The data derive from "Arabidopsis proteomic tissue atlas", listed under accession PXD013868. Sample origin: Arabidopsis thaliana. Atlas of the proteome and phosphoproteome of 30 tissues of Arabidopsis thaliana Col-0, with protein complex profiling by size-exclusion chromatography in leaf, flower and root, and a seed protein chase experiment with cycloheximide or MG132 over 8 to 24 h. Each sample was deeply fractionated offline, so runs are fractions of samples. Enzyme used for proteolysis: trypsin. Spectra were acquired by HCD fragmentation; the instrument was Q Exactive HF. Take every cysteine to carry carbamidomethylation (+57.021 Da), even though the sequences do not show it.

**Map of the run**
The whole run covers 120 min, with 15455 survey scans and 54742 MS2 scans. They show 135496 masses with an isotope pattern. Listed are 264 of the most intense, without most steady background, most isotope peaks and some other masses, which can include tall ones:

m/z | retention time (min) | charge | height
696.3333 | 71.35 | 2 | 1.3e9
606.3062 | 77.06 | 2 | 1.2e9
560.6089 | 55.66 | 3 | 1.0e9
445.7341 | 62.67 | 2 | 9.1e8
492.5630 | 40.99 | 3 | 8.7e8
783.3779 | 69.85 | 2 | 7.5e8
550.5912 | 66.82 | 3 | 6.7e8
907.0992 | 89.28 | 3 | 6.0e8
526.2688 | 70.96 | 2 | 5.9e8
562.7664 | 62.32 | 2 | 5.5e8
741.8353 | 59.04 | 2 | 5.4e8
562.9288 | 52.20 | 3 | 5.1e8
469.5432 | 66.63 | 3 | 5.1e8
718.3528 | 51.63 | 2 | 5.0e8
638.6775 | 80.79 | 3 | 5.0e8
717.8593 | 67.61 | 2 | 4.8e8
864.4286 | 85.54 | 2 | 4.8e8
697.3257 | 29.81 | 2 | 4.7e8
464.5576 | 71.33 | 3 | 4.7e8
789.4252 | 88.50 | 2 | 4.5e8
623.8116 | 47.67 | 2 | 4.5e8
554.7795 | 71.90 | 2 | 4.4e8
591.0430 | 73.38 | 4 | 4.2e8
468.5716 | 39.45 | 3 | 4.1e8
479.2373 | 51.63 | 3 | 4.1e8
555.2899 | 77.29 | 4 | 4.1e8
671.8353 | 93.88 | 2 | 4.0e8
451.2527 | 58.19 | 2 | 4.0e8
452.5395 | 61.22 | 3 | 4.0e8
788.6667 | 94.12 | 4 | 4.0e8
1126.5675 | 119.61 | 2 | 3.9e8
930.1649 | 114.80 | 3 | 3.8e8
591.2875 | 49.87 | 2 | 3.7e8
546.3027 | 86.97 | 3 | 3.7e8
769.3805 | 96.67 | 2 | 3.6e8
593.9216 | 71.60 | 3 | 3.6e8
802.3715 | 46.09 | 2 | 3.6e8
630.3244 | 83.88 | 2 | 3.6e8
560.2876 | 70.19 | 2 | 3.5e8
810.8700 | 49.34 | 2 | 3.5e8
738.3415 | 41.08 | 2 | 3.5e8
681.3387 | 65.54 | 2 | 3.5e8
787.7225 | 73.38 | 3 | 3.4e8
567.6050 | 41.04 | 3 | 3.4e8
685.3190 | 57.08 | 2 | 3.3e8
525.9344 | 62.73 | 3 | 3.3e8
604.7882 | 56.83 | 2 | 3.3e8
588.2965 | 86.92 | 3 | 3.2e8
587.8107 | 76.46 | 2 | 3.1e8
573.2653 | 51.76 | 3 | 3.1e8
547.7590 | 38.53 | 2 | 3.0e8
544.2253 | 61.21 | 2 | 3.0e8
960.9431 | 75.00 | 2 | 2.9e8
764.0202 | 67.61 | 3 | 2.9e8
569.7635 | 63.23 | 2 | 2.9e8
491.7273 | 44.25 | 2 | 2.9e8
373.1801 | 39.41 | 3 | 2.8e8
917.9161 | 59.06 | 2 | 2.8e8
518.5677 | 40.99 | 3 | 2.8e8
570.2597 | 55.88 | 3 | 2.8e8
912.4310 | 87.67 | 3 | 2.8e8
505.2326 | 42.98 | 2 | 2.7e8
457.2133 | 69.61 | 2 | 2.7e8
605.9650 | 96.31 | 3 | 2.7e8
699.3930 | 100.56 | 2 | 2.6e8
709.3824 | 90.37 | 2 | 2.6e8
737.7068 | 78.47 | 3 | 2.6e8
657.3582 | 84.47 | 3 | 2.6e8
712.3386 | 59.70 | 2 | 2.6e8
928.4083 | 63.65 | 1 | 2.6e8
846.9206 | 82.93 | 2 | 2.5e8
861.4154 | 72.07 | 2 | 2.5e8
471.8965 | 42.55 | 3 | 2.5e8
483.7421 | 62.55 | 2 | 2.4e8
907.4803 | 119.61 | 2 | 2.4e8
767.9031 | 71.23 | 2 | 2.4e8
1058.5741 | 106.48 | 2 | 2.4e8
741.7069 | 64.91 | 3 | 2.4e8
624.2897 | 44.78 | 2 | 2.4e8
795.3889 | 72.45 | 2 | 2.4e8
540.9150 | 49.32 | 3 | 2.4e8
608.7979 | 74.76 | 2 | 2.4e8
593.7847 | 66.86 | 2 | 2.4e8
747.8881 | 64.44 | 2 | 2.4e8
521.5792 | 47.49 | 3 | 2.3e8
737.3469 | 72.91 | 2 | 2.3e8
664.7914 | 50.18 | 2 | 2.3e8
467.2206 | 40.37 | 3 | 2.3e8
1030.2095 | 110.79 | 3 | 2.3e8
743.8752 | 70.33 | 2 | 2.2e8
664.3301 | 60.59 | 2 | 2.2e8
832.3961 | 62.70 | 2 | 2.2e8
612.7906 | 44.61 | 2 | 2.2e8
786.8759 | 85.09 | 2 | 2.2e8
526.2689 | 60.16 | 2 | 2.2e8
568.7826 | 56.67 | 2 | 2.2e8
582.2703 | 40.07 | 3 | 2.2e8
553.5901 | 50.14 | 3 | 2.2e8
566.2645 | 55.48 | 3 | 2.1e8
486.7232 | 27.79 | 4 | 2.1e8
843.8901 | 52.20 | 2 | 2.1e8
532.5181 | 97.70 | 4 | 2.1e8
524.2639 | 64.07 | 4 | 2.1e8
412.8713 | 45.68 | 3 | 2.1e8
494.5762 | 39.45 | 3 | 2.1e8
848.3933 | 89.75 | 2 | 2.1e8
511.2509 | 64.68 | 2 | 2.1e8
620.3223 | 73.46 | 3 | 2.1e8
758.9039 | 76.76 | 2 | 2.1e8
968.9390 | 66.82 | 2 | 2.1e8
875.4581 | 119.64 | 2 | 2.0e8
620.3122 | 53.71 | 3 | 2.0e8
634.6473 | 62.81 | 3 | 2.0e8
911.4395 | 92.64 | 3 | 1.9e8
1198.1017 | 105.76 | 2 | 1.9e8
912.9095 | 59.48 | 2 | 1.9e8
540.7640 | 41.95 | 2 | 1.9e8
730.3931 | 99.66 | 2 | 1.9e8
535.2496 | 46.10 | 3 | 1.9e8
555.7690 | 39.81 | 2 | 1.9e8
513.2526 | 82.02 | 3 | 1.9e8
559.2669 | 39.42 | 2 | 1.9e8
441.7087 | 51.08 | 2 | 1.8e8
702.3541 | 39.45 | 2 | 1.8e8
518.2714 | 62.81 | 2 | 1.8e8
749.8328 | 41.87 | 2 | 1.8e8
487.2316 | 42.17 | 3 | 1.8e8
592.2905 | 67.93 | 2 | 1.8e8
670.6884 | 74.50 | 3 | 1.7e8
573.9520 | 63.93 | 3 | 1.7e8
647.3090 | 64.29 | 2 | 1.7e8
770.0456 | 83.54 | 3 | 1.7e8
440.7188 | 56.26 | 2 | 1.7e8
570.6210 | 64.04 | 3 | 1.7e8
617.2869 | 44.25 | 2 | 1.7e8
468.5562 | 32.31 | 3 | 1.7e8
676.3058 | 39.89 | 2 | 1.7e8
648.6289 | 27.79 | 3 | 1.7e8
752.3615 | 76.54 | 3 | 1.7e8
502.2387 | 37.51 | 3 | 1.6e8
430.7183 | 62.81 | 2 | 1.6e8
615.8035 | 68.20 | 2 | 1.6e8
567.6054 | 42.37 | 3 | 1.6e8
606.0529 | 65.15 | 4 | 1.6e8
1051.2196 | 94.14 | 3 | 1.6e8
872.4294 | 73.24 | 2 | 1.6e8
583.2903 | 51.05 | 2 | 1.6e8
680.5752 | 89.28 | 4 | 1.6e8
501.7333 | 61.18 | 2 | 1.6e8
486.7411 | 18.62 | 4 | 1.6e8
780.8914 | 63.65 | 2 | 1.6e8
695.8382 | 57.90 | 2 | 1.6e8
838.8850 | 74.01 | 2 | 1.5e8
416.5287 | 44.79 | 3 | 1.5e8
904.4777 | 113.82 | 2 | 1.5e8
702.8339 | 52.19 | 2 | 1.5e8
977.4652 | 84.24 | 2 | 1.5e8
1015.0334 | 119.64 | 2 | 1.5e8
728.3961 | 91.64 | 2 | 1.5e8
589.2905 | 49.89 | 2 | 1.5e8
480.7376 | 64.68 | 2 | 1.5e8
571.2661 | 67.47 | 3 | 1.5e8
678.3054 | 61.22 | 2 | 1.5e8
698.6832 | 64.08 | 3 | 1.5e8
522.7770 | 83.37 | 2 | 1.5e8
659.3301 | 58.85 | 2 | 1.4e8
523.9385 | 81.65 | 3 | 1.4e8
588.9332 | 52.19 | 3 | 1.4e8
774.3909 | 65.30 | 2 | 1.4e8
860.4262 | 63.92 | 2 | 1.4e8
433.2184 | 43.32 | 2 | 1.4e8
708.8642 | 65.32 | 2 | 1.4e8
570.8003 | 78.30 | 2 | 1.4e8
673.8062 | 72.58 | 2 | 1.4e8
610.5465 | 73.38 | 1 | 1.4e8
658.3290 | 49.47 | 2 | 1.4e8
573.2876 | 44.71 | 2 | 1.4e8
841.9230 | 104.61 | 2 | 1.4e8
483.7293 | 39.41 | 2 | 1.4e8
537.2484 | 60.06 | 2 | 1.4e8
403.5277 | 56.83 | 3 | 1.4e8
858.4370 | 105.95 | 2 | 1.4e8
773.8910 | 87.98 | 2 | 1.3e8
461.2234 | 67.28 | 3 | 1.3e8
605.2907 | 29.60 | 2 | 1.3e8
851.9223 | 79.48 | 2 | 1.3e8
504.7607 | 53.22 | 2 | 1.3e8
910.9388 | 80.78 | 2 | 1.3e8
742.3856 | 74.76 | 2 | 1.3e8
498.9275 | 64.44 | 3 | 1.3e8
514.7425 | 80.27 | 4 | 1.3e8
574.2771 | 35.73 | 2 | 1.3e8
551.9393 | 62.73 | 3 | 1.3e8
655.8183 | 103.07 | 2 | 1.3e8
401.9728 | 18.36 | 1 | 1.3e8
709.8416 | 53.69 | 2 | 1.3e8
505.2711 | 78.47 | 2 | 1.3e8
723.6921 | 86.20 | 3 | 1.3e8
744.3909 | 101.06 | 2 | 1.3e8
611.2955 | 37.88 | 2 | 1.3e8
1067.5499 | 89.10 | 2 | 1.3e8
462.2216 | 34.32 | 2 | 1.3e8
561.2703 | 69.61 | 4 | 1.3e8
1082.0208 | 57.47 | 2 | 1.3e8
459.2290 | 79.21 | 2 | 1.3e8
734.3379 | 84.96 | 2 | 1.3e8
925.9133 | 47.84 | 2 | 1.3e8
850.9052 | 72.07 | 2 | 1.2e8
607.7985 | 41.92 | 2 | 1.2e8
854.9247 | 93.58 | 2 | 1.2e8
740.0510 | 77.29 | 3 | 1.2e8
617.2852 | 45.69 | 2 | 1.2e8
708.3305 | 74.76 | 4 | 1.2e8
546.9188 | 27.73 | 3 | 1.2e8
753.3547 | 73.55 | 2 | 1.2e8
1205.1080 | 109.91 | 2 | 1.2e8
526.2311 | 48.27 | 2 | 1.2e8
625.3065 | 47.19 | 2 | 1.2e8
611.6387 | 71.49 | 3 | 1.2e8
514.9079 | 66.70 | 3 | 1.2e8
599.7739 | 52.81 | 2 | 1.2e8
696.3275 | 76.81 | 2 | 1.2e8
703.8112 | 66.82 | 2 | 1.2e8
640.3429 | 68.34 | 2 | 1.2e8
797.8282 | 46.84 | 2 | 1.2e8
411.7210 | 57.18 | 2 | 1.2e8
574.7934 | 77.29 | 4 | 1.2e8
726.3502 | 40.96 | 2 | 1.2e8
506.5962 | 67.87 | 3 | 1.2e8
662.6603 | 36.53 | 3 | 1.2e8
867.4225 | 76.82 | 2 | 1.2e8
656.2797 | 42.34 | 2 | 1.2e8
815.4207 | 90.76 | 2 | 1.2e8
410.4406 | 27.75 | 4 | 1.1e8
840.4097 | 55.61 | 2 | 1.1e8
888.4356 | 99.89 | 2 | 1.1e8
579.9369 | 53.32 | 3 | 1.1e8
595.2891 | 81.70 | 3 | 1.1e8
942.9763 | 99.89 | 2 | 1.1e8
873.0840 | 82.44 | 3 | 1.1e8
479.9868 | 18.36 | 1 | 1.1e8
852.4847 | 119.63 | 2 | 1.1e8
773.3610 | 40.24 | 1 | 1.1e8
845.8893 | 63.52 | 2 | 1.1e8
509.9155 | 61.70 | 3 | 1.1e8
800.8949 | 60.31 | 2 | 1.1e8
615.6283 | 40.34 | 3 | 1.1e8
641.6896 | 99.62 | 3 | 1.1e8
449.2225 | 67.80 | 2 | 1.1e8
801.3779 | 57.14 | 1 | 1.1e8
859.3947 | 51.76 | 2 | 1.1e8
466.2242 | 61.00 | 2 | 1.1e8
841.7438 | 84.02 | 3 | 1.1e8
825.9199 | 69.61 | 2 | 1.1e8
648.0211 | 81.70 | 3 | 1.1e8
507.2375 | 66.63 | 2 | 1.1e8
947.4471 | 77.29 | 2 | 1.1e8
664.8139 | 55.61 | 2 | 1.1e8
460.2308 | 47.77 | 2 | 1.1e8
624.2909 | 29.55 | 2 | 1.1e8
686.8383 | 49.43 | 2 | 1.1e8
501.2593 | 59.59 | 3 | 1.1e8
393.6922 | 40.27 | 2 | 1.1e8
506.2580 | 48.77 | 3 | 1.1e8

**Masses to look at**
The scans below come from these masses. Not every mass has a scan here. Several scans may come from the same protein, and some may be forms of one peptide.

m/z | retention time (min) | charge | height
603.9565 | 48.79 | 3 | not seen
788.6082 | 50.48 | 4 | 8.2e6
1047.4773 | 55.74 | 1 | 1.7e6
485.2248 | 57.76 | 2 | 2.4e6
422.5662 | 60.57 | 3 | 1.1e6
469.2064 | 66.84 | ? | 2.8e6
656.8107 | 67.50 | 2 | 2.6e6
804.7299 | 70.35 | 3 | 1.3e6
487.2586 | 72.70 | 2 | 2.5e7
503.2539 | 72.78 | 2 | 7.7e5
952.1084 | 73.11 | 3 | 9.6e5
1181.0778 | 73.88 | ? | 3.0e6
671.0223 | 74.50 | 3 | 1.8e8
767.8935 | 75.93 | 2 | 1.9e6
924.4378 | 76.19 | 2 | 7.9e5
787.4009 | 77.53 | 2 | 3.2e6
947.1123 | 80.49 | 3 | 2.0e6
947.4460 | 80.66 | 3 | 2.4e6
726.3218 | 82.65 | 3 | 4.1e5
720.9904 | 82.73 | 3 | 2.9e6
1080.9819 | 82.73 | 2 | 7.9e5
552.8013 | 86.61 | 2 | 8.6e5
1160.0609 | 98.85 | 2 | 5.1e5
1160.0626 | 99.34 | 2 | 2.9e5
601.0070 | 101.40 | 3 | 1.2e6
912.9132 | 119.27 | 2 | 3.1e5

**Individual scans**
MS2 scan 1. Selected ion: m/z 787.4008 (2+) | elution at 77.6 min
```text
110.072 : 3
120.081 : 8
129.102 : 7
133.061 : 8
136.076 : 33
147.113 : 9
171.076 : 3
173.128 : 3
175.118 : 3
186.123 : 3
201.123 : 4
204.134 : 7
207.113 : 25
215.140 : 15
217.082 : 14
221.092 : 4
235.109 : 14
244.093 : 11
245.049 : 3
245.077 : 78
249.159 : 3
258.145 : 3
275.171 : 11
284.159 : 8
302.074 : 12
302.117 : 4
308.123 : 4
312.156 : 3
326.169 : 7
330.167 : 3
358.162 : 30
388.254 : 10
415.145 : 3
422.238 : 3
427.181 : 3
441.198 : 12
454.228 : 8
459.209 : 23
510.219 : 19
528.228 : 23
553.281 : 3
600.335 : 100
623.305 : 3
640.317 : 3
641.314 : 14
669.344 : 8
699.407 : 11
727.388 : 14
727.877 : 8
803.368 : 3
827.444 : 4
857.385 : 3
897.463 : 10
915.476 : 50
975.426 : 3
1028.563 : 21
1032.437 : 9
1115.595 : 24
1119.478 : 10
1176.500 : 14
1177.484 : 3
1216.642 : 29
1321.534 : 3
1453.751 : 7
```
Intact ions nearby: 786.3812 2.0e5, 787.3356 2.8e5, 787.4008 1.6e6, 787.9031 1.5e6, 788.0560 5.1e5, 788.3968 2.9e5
Fragment ions:
mz,ion
147.11,y1
275.17,y2
388.25,y3
600.34,y5
699.41,y6
915.48,y8
1028.56,y9
1115.60,y10
1216.64,y11
245.08,b2
358.16,b3
459.21,b4
129.10,y1-H2O
258.15,y2-NH3
897.46,y8-H2O
441.20,b4-H2O
528.23,b5-H2O
641.31,b6-H2O
857.39,b8-H2O
217.08,a2
330.17,a3
173.13,internal SI-CO
201.12,internal SI
215.14,internal IT
284.16,internal SVP
312.16,internal VPD
326.17,internal PDL
454.23,internal PDLQ
Call: DEITSIESVPDLQK, very strong, 99%

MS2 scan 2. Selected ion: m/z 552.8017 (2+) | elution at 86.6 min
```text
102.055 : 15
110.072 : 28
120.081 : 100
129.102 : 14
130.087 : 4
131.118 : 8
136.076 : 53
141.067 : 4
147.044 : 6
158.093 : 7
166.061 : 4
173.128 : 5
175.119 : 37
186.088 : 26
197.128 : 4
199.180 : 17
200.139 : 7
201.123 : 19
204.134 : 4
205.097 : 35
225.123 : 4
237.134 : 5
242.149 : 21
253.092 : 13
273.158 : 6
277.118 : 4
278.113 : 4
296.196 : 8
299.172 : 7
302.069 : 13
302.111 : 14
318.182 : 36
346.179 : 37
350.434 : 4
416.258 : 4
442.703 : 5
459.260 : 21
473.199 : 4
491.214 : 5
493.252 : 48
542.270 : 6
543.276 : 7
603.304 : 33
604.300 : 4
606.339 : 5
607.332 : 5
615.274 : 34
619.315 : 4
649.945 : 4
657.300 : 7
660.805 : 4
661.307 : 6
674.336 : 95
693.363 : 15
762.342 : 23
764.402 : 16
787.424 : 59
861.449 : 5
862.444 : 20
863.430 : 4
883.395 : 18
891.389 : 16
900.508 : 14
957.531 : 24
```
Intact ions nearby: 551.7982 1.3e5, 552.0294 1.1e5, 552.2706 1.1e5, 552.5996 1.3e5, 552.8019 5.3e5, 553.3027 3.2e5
Fragment ions:
mz,ion
175.12,y1
603.30,y4
674.34,y5
787.42,y6
900.51,y7
957.53,y8
205.10,b2
318.18,b3
158.09,y1-NH3
186.09,internal AN
299.17,internal LAN
120.08,imm. F
Call: FGLLANWQR, very strong, 99%
Probably mixed in: RDDIDFEASLFGNR (3+, m/z 552.27): y4 493.25, y5 606.34, b5 615.27, b6 762.34, y7 764.40, b7 891.39

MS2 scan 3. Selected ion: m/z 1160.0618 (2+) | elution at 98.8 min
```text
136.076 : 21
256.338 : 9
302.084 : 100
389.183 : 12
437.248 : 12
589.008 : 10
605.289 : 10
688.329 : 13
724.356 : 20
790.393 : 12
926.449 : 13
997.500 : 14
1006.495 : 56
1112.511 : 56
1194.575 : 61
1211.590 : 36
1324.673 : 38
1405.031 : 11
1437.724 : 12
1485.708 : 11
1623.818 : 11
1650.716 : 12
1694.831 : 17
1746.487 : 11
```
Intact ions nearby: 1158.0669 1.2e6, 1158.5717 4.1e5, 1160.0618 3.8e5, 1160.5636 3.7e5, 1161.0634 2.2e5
Fragment ions:
mz,ion
724.36,y7
926.45,y9
997.50,y10
1112.51,y11
1211.59,y12
1324.67,y13
1437.72,y14
1623.82,y16
1694.83,y17
1006.50,y20^2
1194.58,y12-NH3
136.08,imm. Y
Call: GSYPGYAGELLVDATTGGSYNVK, strong, 90%

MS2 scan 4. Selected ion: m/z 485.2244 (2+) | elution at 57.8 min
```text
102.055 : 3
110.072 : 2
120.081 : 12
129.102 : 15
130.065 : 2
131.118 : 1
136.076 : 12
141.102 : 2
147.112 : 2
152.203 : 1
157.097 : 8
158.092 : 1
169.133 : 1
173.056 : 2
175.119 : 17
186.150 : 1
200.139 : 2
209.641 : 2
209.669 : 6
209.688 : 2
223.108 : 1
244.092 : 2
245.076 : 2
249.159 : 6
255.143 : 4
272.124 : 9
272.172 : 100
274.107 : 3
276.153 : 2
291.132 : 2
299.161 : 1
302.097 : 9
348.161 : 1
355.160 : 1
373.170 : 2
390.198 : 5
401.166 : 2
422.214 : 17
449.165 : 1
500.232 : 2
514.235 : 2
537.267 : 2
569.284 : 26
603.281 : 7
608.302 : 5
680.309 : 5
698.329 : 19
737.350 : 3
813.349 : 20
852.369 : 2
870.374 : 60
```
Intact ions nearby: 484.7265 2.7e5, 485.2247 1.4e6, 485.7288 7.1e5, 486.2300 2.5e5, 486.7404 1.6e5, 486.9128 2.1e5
Fragment ions:
mz,ion
175.12,y1
422.21,y3
569.28,y4
698.33,y5
813.35,y6
870.37,y7
157.10,b2
272.12,b3
401.17,b4
158.09,y1-NH3
680.31,y5-H2O
852.37,y7-H2O
129.10,a2
373.17,a4
173.06,internal GD
245.08,internal DE
302.10,internal GDE
449.17,internal GDEF
102.06,imm. E
120.08,imm. F
Call: VGDEFGW[Trp->Kynurenin]R, strong, 90%

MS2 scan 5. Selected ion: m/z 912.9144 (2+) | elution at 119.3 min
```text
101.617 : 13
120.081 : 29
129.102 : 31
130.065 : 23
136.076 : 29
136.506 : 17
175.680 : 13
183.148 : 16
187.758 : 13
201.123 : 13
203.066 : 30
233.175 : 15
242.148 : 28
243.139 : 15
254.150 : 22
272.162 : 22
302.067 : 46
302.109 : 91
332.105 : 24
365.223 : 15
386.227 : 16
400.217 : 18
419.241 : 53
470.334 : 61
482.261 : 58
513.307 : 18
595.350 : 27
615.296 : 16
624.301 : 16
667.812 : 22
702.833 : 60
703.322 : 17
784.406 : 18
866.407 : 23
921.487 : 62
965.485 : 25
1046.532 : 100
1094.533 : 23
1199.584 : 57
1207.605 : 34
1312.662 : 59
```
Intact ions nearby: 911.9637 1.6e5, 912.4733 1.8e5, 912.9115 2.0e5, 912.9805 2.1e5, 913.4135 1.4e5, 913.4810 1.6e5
Fragment ions:
mz,ion
866.41,y7
965.49,y8
1094.53,y9
1207.61,y10
129.10,y1-H2O
Call: GEMDNAIEVLEMMTNK, moderate, 80%

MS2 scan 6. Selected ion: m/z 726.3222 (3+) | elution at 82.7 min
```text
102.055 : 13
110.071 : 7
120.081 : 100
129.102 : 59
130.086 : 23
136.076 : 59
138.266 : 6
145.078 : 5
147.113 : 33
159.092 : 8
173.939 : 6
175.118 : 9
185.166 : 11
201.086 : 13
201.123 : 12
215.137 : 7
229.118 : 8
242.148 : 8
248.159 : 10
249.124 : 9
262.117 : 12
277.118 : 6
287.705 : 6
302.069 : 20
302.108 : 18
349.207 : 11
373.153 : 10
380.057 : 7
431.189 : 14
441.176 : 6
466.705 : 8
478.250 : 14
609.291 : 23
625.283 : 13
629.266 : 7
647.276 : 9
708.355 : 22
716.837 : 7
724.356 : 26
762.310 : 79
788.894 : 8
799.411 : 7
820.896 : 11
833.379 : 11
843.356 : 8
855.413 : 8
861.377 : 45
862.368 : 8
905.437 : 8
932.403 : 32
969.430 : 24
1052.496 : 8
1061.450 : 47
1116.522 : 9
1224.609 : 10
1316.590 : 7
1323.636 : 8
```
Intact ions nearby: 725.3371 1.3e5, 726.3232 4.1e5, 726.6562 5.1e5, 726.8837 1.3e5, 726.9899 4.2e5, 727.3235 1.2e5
Fragment ions:
mz,ion
147.11,y1
248.16,y2
349.21,y3
478.25,y4
609.29,y5
708.36,y6
969.43,y8
1116.52,y9
1316.59,y11
647.28,b6
762.31,b7
861.38,b8
431.19,b8^2
932.40,b9
466.71,b9^2
1061.45,b10
129.10,y1-H2O
130.09,y1-NH3
905.44,y8-CH4SO
629.27,b6-H2O
843.36,b8-H2O
833.38,a8
201.09,internal AE
249.12,internal EF-CO
262.12,internal FN
277.12,internal EF
102.06,imm. E
110.07,imm. H
120.08,imm. F
136.08,imm. Y
Call: HGTYTSDVAEFNM[Oxidation]VMETTK, weak, 55%; HGTYTSDVAEFNMVM[Oxidation]ETTK, weak, 40%
These differ only in where the modification sits.

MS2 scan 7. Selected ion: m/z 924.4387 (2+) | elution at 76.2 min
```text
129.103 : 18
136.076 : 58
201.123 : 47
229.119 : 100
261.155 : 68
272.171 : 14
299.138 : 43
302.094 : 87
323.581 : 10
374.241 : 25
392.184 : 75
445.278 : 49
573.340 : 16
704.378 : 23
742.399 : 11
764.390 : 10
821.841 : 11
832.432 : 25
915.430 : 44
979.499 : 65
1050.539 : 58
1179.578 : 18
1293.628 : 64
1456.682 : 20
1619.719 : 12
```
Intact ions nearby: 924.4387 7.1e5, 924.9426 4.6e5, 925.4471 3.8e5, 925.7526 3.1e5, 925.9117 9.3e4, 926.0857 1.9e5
Fragment ions:
mz,ion
261.16,y2
374.24,y3
445.28,y4
573.34,y5
704.38,y6
832.43,y7
979.50,y8
1050.54,y9
1179.58,y10
1293.63,y11
1456.68,y12
229.12,b2
392.18,b3
129.10,y1-H2O
201.12,a2
915.43,parent-H2O^2
136.08,imm. Y
Call: VEYYNEAFQMQAINK, very strong, 99%

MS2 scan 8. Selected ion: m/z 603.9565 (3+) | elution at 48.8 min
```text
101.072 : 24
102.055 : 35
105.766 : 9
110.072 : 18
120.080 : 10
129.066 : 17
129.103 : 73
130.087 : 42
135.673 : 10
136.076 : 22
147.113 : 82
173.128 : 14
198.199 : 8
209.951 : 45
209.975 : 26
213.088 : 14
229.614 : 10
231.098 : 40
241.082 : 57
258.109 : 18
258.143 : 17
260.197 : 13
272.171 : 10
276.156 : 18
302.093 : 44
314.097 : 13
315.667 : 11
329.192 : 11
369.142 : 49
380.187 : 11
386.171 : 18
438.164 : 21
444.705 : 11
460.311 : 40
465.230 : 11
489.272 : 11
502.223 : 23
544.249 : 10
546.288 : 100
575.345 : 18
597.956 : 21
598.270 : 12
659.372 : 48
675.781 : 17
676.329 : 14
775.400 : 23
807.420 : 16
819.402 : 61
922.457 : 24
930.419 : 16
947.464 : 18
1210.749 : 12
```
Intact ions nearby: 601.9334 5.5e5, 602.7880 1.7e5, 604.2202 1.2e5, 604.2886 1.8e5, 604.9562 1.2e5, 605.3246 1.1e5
Fragment ions:
mz,ion
147.11,y1
260.20,y2
460.31,y4
575.35,y5
807.42,y7
922.46,y8
315.67,b5^2
380.19,b6^2
444.71,b7^2
502.22,b8^2
675.78,b11^2
129.10,y1-H2O
130.09,y1-NH3
597.96,parent-H2O^3
598.27,parent-NH3^3
102.06,imm. E
Call: RSKEEEEDTMDLSIK, very strong, 99%

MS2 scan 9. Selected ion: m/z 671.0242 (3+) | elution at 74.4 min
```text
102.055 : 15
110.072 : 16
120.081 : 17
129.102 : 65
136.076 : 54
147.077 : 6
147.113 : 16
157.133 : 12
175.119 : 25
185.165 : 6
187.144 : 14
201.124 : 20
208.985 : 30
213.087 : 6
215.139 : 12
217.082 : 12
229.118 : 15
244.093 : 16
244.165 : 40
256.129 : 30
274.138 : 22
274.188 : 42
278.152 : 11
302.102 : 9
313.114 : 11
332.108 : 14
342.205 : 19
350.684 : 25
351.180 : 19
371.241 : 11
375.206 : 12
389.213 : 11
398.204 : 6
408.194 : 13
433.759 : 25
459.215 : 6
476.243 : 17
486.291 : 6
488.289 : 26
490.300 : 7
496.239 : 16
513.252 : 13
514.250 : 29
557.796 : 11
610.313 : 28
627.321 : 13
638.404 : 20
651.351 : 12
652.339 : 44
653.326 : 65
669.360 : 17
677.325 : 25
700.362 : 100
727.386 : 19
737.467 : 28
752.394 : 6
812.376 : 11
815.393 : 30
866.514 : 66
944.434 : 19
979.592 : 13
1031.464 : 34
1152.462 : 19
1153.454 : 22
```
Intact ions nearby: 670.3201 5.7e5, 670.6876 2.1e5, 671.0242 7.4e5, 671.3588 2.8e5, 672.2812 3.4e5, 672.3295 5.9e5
Fragment ions: no ion series assigned
Call: no peptide assigned
Several fragments fit a peptide of similar m/z: TIRPGLVELSEDPDVDVR (3+, m/z 670.69): y1 175.12, b2 215.14, y2 274.19, b3 371.24, y3 389.21, y6 700.36, b7 737.47, y7 815.39, b8 866.51, y8 944.43, b9 979.59, y9 1031.46

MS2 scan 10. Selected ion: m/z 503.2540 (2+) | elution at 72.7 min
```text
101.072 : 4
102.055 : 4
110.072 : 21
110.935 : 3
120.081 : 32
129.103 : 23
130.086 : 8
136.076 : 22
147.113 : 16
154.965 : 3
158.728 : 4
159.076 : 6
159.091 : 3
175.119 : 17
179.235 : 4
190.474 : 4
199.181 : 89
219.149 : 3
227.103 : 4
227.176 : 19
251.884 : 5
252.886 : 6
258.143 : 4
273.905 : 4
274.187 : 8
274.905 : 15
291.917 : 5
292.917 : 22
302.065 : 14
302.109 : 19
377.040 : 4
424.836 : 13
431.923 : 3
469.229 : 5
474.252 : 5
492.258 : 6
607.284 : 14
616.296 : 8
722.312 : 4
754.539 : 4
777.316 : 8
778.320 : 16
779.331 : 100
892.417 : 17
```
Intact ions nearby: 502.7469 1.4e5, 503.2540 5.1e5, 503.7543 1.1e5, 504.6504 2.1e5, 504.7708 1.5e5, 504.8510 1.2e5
Fragment ions:
mz,ion
175.12,y1
274.19,y2
492.26,y3
607.28,y4
722.31,y5
779.33,y6
892.42,y7
227.18,b2
199.18,a2
159.09,imm. W
Call: LLGDDW[Dioxidation]VR, strong, 90%

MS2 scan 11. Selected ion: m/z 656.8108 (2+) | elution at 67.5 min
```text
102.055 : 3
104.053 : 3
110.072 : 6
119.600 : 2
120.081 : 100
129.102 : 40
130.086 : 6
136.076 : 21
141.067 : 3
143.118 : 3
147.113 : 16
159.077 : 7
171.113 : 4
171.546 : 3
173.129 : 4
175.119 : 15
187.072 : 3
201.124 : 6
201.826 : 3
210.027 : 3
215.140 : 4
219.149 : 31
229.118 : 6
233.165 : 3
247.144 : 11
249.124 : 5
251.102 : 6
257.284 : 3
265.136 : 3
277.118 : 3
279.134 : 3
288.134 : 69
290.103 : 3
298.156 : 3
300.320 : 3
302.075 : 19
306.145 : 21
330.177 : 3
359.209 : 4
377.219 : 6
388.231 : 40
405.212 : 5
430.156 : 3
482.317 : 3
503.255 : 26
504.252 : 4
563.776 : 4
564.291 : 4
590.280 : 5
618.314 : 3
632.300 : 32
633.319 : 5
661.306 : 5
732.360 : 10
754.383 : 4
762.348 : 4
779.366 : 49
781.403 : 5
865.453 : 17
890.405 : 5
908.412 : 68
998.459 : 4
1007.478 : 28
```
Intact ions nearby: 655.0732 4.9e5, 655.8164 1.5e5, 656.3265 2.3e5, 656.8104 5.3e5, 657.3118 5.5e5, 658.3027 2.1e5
Fragment ions:
mz,ion
175.12,y1
388.23,y3
503.26,y4
632.30,y5
779.37,y6
908.41,y7
1007.48,y8
159.08,b2
306.15,b3
405.21,b4
762.35,y6-NH3
890.41,y7-H2O
141.07,b2-H2O
288.13,b3-H2O
377.22,a4
201.12,internal VE-CO
219.15,internal FV-CO
229.12,internal VE
247.14,internal FV
249.12,internal TF
277.12,internal EF
102.06,imm. E
120.08,imm. F
Call: GTFVEFEN[Deamidated]NVR, very strong, 98%

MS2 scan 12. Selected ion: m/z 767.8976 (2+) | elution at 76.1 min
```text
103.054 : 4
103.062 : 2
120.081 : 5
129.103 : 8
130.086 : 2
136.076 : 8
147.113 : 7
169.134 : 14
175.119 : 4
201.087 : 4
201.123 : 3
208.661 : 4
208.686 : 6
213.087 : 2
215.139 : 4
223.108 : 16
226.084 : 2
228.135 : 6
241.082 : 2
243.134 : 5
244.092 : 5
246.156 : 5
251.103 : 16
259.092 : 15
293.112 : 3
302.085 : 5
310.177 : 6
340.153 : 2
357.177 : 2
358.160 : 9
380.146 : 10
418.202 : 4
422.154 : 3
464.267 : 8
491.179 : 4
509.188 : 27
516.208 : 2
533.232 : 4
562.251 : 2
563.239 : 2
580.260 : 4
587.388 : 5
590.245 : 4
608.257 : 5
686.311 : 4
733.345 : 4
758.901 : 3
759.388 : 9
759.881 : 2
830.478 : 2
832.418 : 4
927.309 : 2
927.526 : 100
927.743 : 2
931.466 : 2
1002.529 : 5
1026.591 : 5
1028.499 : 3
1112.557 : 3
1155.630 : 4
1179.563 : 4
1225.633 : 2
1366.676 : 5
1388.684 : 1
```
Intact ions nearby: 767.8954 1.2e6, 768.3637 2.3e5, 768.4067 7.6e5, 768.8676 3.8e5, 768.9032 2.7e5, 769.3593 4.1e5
Fragment ions:
mz,ion
175.12,y1
587.39,y5
830.48,y8
927.53,y9
464.27,y9^2
1026.59,y10
1155.63,y11
251.10,b2
380.15,b3
509.19,b4
608.26,b5
491.18,b4-H2O
590.25,b5-H2O
223.11,a2
580.26,a5
201.12,internal SL
241.08,internal EE-H2O
244.09,internal GAD
259.09,internal EE
293.11,internal YE
340.15,internal EEV-H2O
358.16,internal EEV
422.15,internal YEE
136.08,imm. Y
Call: SYEEVPGADSLVIR, strong, 90%

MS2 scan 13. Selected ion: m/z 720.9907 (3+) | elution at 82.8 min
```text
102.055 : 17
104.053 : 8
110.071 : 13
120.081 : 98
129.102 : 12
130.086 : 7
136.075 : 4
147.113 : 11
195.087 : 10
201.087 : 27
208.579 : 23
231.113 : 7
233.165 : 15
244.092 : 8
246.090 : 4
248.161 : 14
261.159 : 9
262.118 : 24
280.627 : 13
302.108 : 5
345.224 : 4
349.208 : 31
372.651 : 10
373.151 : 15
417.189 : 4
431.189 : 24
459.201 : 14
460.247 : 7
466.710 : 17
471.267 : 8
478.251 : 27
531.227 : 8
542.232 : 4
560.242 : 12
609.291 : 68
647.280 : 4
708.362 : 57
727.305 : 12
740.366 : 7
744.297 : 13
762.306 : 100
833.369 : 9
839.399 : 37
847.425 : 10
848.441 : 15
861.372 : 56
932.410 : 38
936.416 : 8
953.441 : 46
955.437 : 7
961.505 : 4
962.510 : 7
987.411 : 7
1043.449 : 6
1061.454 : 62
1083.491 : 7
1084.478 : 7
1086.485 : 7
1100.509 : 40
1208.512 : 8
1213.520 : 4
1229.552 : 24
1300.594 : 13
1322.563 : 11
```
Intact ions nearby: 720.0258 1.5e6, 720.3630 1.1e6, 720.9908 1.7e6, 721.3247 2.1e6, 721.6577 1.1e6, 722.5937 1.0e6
Fragment ions:
mz,ion
147.11,y1
248.16,y2
349.21,y3
478.25,y4
609.29,y5
708.36,y6
839.40,y7
953.44,y8
1100.51,y9
1229.55,y10
1300.59,y11
195.09,b2
459.20,b4
560.24,b5
280.63,b5^2
647.28,b6
762.31,b7
861.37,b8
431.19,b8^2
932.41,b9
466.71,b9^2
1061.45,b10
531.23,b10^2
1208.51,b11
1322.56,b12
727.31,b13^2
129.10,y1-H2O
130.09,y1-NH3
231.11,y4-NH3^2
936.42,y8-NH3
1083.49,y9-NH3
542.23,b5-H2O
744.30,b7-H2O
372.65,b7-H2O^2
1043.45,b10-H2O
201.09,internal AE
246.09,internal NM
262.12,internal FN
102.06,imm. E
104.05,imm. M
110.07,imm. H
120.08,imm. F
136.08,imm. Y
Call: HGTYTSDVAEFNMVMETTK, very strong, 99%

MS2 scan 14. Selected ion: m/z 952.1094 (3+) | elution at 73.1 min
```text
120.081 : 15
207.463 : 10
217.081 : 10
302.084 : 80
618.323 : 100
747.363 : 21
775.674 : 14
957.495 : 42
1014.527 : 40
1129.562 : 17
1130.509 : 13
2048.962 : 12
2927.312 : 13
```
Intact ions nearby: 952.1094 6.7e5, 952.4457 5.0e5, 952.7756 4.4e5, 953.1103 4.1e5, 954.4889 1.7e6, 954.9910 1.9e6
Fragment ions:
mz,ion
618.32,y6
747.36,y7
957.50,y9
1014.53,y10
1129.56,y11
217.08,b2
120.08,imm. F
Call: SEFEELEAKPTM[Oxidation]AVM[Oxidation]DGPLEPSSTAR, weak, 60%

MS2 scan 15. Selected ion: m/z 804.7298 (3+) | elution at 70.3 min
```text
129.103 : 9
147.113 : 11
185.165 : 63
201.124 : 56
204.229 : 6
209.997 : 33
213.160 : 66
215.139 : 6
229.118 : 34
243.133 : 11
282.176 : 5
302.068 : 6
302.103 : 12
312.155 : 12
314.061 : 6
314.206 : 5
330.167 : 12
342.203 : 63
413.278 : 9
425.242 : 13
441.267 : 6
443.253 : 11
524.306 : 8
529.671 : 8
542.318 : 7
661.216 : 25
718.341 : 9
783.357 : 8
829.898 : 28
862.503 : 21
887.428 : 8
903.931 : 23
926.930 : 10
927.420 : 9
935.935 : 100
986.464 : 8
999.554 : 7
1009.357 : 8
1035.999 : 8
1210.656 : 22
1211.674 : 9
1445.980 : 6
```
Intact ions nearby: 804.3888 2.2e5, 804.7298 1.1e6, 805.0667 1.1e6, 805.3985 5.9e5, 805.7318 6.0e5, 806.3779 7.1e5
Fragment ions:
mz,ion
147.11,y1
862.50,y8
999.55,y9
1210.66,y11
829.90,y15^2
935.94,y17^2
986.46,y18^2
1036.00,y19^2
213.16,b2
342.20,b3
441.27,b4
542.32,b5
129.10,y1-H2O
903.93,y17-CH4SO^2
926.93,y17-H2O^2
927.42,y17-NH3^2
524.31,b5-H2O
185.17,a2
314.21,a3
413.28,a4
201.12,internal VT
215.14,internal LE-CO
229.12,internal EV
243.13,internal LE
312.16,internal EVT-H2O
330.17,internal EVT
443.25,internal LEVT
661.22,internal PN[Deamidated]GEM[Oxidation]D
Call: VLEVTPN[Deamidated]GEM[Oxidation]DPNHPLYGVSVK, strong, 90%

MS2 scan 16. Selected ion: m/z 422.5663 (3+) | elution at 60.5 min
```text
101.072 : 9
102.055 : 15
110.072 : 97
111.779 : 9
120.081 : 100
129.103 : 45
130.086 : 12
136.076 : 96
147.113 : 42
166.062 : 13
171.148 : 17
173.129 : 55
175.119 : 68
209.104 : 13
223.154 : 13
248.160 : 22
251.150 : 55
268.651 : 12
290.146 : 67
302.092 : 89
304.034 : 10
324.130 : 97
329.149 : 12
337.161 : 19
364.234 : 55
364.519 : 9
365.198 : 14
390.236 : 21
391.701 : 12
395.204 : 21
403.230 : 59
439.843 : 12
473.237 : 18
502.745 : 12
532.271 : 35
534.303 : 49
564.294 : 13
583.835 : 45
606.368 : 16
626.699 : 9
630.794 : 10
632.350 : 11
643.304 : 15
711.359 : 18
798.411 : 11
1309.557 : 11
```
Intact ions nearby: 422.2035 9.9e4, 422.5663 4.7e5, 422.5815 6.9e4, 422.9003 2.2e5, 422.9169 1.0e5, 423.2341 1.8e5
Fragment ions:
mz,ion
175.12,y1
290.15,y2
403.23,y3
532.27,y4
364.23,b3
643.30,y5-NH3
101.07,imm. Q
102.06,imm. E
110.07,imm. H
Call: LIHLEQELDR, very strong, 98%

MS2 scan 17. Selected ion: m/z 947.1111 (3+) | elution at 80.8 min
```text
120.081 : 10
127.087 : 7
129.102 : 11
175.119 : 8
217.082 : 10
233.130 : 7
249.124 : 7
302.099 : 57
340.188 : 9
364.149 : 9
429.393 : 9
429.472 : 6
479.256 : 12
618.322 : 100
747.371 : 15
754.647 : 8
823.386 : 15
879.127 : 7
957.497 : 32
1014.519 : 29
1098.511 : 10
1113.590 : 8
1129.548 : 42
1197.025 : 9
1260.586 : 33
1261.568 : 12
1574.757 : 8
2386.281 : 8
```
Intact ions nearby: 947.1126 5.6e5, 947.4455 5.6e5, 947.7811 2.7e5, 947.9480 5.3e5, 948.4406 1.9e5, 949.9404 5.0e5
Fragment ions:
mz,ion
175.12,y1
618.32,y6
747.37,y7
957.50,y9
479.26,y9^2
1014.52,y10
1129.55,y11
1260.59,y12
217.08,b2
364.15,b3
340.19,internal PLE
120.08,imm. F
Call: SEFEELEAKPTM[Oxidation]AVMDGPLEPSSTAR selected as M+1, strong, 90%

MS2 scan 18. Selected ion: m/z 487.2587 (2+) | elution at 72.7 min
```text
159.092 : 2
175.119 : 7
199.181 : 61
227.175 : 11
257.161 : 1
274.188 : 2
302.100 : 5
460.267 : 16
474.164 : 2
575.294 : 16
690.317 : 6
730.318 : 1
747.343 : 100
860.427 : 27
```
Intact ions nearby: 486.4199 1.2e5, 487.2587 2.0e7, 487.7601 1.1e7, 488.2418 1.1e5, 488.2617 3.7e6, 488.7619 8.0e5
Relative to scan 10, the neutral mass is about 31.99 Da lighter. The peaks in common include that scan's b2, y1 and y2. Moved by the same mass: that scan's y3 to 460.27, y4 to 575.29, y5 to 690.32, y6 to 747.34, y7 to 860.43.
Fragment ions:
mz,ion
175.12,y1
274.19,y2
460.27,y3
575.29,y4
690.32,y5
747.34,y6
860.43,y7
227.18,b2
257.16,y2-NH3
730.32,y6-NH3
199.18,a2
474.16,internal GDDW
159.09,imm. W
Call: LLGDDWVR, very strong, 99%

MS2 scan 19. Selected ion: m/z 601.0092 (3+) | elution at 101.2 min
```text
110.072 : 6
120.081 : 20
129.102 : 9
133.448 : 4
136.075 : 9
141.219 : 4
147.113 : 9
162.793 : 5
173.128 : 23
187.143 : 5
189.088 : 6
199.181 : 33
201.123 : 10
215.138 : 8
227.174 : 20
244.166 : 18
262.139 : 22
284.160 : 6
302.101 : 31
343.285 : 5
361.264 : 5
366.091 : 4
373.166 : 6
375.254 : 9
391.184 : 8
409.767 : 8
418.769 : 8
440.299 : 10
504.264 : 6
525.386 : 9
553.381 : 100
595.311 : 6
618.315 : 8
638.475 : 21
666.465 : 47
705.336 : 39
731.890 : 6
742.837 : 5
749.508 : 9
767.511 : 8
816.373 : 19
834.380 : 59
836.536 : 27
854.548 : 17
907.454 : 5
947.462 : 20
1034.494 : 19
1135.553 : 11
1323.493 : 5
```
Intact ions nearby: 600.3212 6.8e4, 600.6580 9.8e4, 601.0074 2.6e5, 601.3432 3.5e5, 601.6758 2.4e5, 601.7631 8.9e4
Fragment ions:
mz,ion
147.11,y1
262.14,y2
391.18,y3
504.26,y4
618.32,y5
705.34,y6
834.38,y7
947.46,y8
1034.49,y9
1135.55,y10
440.30,b4
553.38,b5
666.47,b6
767.51,b7
854.55,b8
129.10,y1-H2O
373.17,y3-H2O
816.37,y7-H2O
749.51,b7-H2O
375.25,b7-H2O^2
836.54,b8-H2O
418.77,b8-H2O^2
525.39,a5
638.48,a6
173.13,internal SL-CO
187.14,internal IT-CO
189.09,internal TS
199.18,internal IL-CO
201.12,internal SL
215.14,internal IT
227.17,internal IL
Call: RILGLITSLESNLEDK, weak, 50%; RLLGLITSLESNLEDK, weak, 50%
Mass alone cannot separate the I and L versions.

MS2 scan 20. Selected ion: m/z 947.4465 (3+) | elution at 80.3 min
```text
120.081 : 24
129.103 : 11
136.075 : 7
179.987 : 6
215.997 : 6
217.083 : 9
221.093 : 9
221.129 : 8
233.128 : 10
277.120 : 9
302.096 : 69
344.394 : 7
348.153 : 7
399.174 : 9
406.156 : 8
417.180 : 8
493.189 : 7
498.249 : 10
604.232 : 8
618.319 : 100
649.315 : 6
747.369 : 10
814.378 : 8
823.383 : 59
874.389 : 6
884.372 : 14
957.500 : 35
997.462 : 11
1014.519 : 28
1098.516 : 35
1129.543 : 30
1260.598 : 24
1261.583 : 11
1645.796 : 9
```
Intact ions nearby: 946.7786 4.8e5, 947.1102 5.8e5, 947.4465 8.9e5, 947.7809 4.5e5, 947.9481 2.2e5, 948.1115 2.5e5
Fragment ions:
mz,ion
618.32,y6
747.37,y7
957.50,y9
1014.52,y10
1129.54,y11
1260.60,y12
217.08,b2
493.19,b4
1261.58,b11
604.23,b5-H2O
277.12,internal EF
417.18,internal PTM[Oxidation]A
120.08,imm. F
Call: SEFEELEAKPTM[Oxidation]AVMDGPLEPSSTAR selected as M+2, moderate, 80%; SEFEELEAKPTMAVM[Oxidation]DGPLEPSSTAR selected as M+2, very weak, 5%
These differ only in where the modification sits.

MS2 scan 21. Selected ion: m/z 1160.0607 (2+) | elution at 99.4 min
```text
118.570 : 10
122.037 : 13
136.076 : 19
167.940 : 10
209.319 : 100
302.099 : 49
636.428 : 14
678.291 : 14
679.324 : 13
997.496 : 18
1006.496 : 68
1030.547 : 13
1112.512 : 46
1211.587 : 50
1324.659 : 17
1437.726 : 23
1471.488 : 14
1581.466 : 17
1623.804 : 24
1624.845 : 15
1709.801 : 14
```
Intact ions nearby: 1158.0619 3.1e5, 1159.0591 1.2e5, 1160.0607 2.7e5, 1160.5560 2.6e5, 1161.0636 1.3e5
The same precursor as scan 3. Shared peaks include that scan's y10, y11, y12, y13, y14, y16 and y20^2.
Fragment ions:
mz,ion
997.50,y10
1112.51,y11
1211.59,y12
1324.66,y13
1437.73,y14
1623.80,y16
1006.50,y20^2
1709.80,b18
678.29,b7-H2O
136.08,imm. Y
Call: GSYPGYAGELLVDATTGGSYNVK, strong, 90%

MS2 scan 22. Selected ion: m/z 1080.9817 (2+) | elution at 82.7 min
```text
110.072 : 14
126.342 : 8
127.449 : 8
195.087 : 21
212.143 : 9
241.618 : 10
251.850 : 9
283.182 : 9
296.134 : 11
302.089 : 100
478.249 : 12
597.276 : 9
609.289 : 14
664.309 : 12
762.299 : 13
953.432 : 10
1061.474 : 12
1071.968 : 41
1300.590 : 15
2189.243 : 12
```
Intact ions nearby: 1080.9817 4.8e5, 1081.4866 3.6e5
Same neutral mass as scan 13, at another charge and at about the same time. Recurring here: scan 13's b2, b7, y4, y5, y8 and y11.
Fragment ions:
mz,ion
478.25,y4
609.29,y5
953.43,y8
1300.59,y11
195.09,b2
296.13,b3
762.30,b7
1071.97,parent-H2O^2
110.07,imm. H
Call: HGTYTSDVAEFNMVMETTK, strong, 90%

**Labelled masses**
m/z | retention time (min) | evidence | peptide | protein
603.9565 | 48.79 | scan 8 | RSKEEEEDTMDLSIK | At1g24800
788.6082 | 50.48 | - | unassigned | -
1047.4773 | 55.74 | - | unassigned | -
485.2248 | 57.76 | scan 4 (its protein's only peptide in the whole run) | VGDEFGW[Trp->Kynurenin]R | ENODL7 (rests on one peptide)
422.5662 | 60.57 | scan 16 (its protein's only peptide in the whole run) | LIHLEQELDR | TGA4 (rests on one peptide)
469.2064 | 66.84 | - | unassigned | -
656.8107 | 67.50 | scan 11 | GTFVEFEN[Deamidated]NVR | EXO70F1
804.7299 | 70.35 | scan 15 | VLEVTPN[Deamidated]GEM[Oxidation]DPNHPLYGVSVK | At1g24800
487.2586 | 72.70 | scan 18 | LLGDDWVR | EXO70F1
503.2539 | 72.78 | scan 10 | LLGDDW[Dioxidation]VR | EXO70F1
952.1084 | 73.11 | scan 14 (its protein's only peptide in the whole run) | SEFEELEAKPTM[Oxidation]AVM[Oxidation]DGPLEPSSTAR (uncertain) | At1g08370, if the peptide is right (rests on one peptide)
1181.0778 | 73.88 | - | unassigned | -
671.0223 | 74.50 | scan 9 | unassigned | -
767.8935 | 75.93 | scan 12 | SYEEVPGADSLVIR | HAC5
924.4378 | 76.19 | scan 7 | VEYYNEAFQMQAINK | HAC5
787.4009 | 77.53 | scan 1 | DEITSIESVPDLQK | At3g52640/At3g52650
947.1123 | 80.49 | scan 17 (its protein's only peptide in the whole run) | SEFEELEAKPTM[Oxidation]AVMDGPLEPSSTAR selected as M+1 | At1g08370 (rests on one peptide)
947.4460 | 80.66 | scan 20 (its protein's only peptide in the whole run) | SEFEELEAKPTM[Oxidation]AVMDGPLEPSSTAR selected as M+2 (site uncertain) | At1g08370 (rests on one peptide)
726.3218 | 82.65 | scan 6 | HGTYTSDVAEFNM[Oxidation]VMETTK (site uncertain) | At3g52640/At3g52650
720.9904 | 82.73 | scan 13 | HGTYTSDVAEFNMVMETTK | At3g52640/At3g52650
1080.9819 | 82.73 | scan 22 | HGTYTSDVAEFNMVMETTK | At3g52640/At3g52650
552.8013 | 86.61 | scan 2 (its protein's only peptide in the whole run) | FGLLANWQR | UEV1D (rests on one peptide)
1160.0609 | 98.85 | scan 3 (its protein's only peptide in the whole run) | GSYPGYAGELLVDATTGGSYNVK | EXL1 (rests on one peptide)
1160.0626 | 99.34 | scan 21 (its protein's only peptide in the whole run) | GSYPGYAGELLVDATTGGSYNVK | EXL1 (rests on one peptide)
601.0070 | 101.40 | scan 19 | RILGLITSLESNLEDK (I or L uncertain) | EXO70F1
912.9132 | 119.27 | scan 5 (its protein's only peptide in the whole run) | GEMDNAIEVLEMMTNK (uncertain) | At5g57250, if the peptide is right (rests on one peptide)

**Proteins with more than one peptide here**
- Scans 1, 6, 13 and 22: 2 peptides of Nicastrin (At3g52640/At3g52650, Q8GUM5). These scans cover residues 29-42 and 193-211 of its 676 residues.
- Scans 7 and 12: 2 peptides of Histone acetyltransferase HAC5 (HAC5, Q9LE42). These scans cover residues 454-468 and 1098-1111 of its 1670 residues.
- Scans 8 and 15: 2 peptides of F-box/kelch-repeat protein At1g24800 (At1g24800, P0DI02). These scans cover residues 91-105 and 198-219 of its 433 residues.
- Scans 10, 11, 18 and 19: 3 peptides of Exocyst subunit Exo70 family protein (EXO70F1, F4K8Y6). These scans cover residues 411-421, 482-497 and 530-537 of its 683 residues.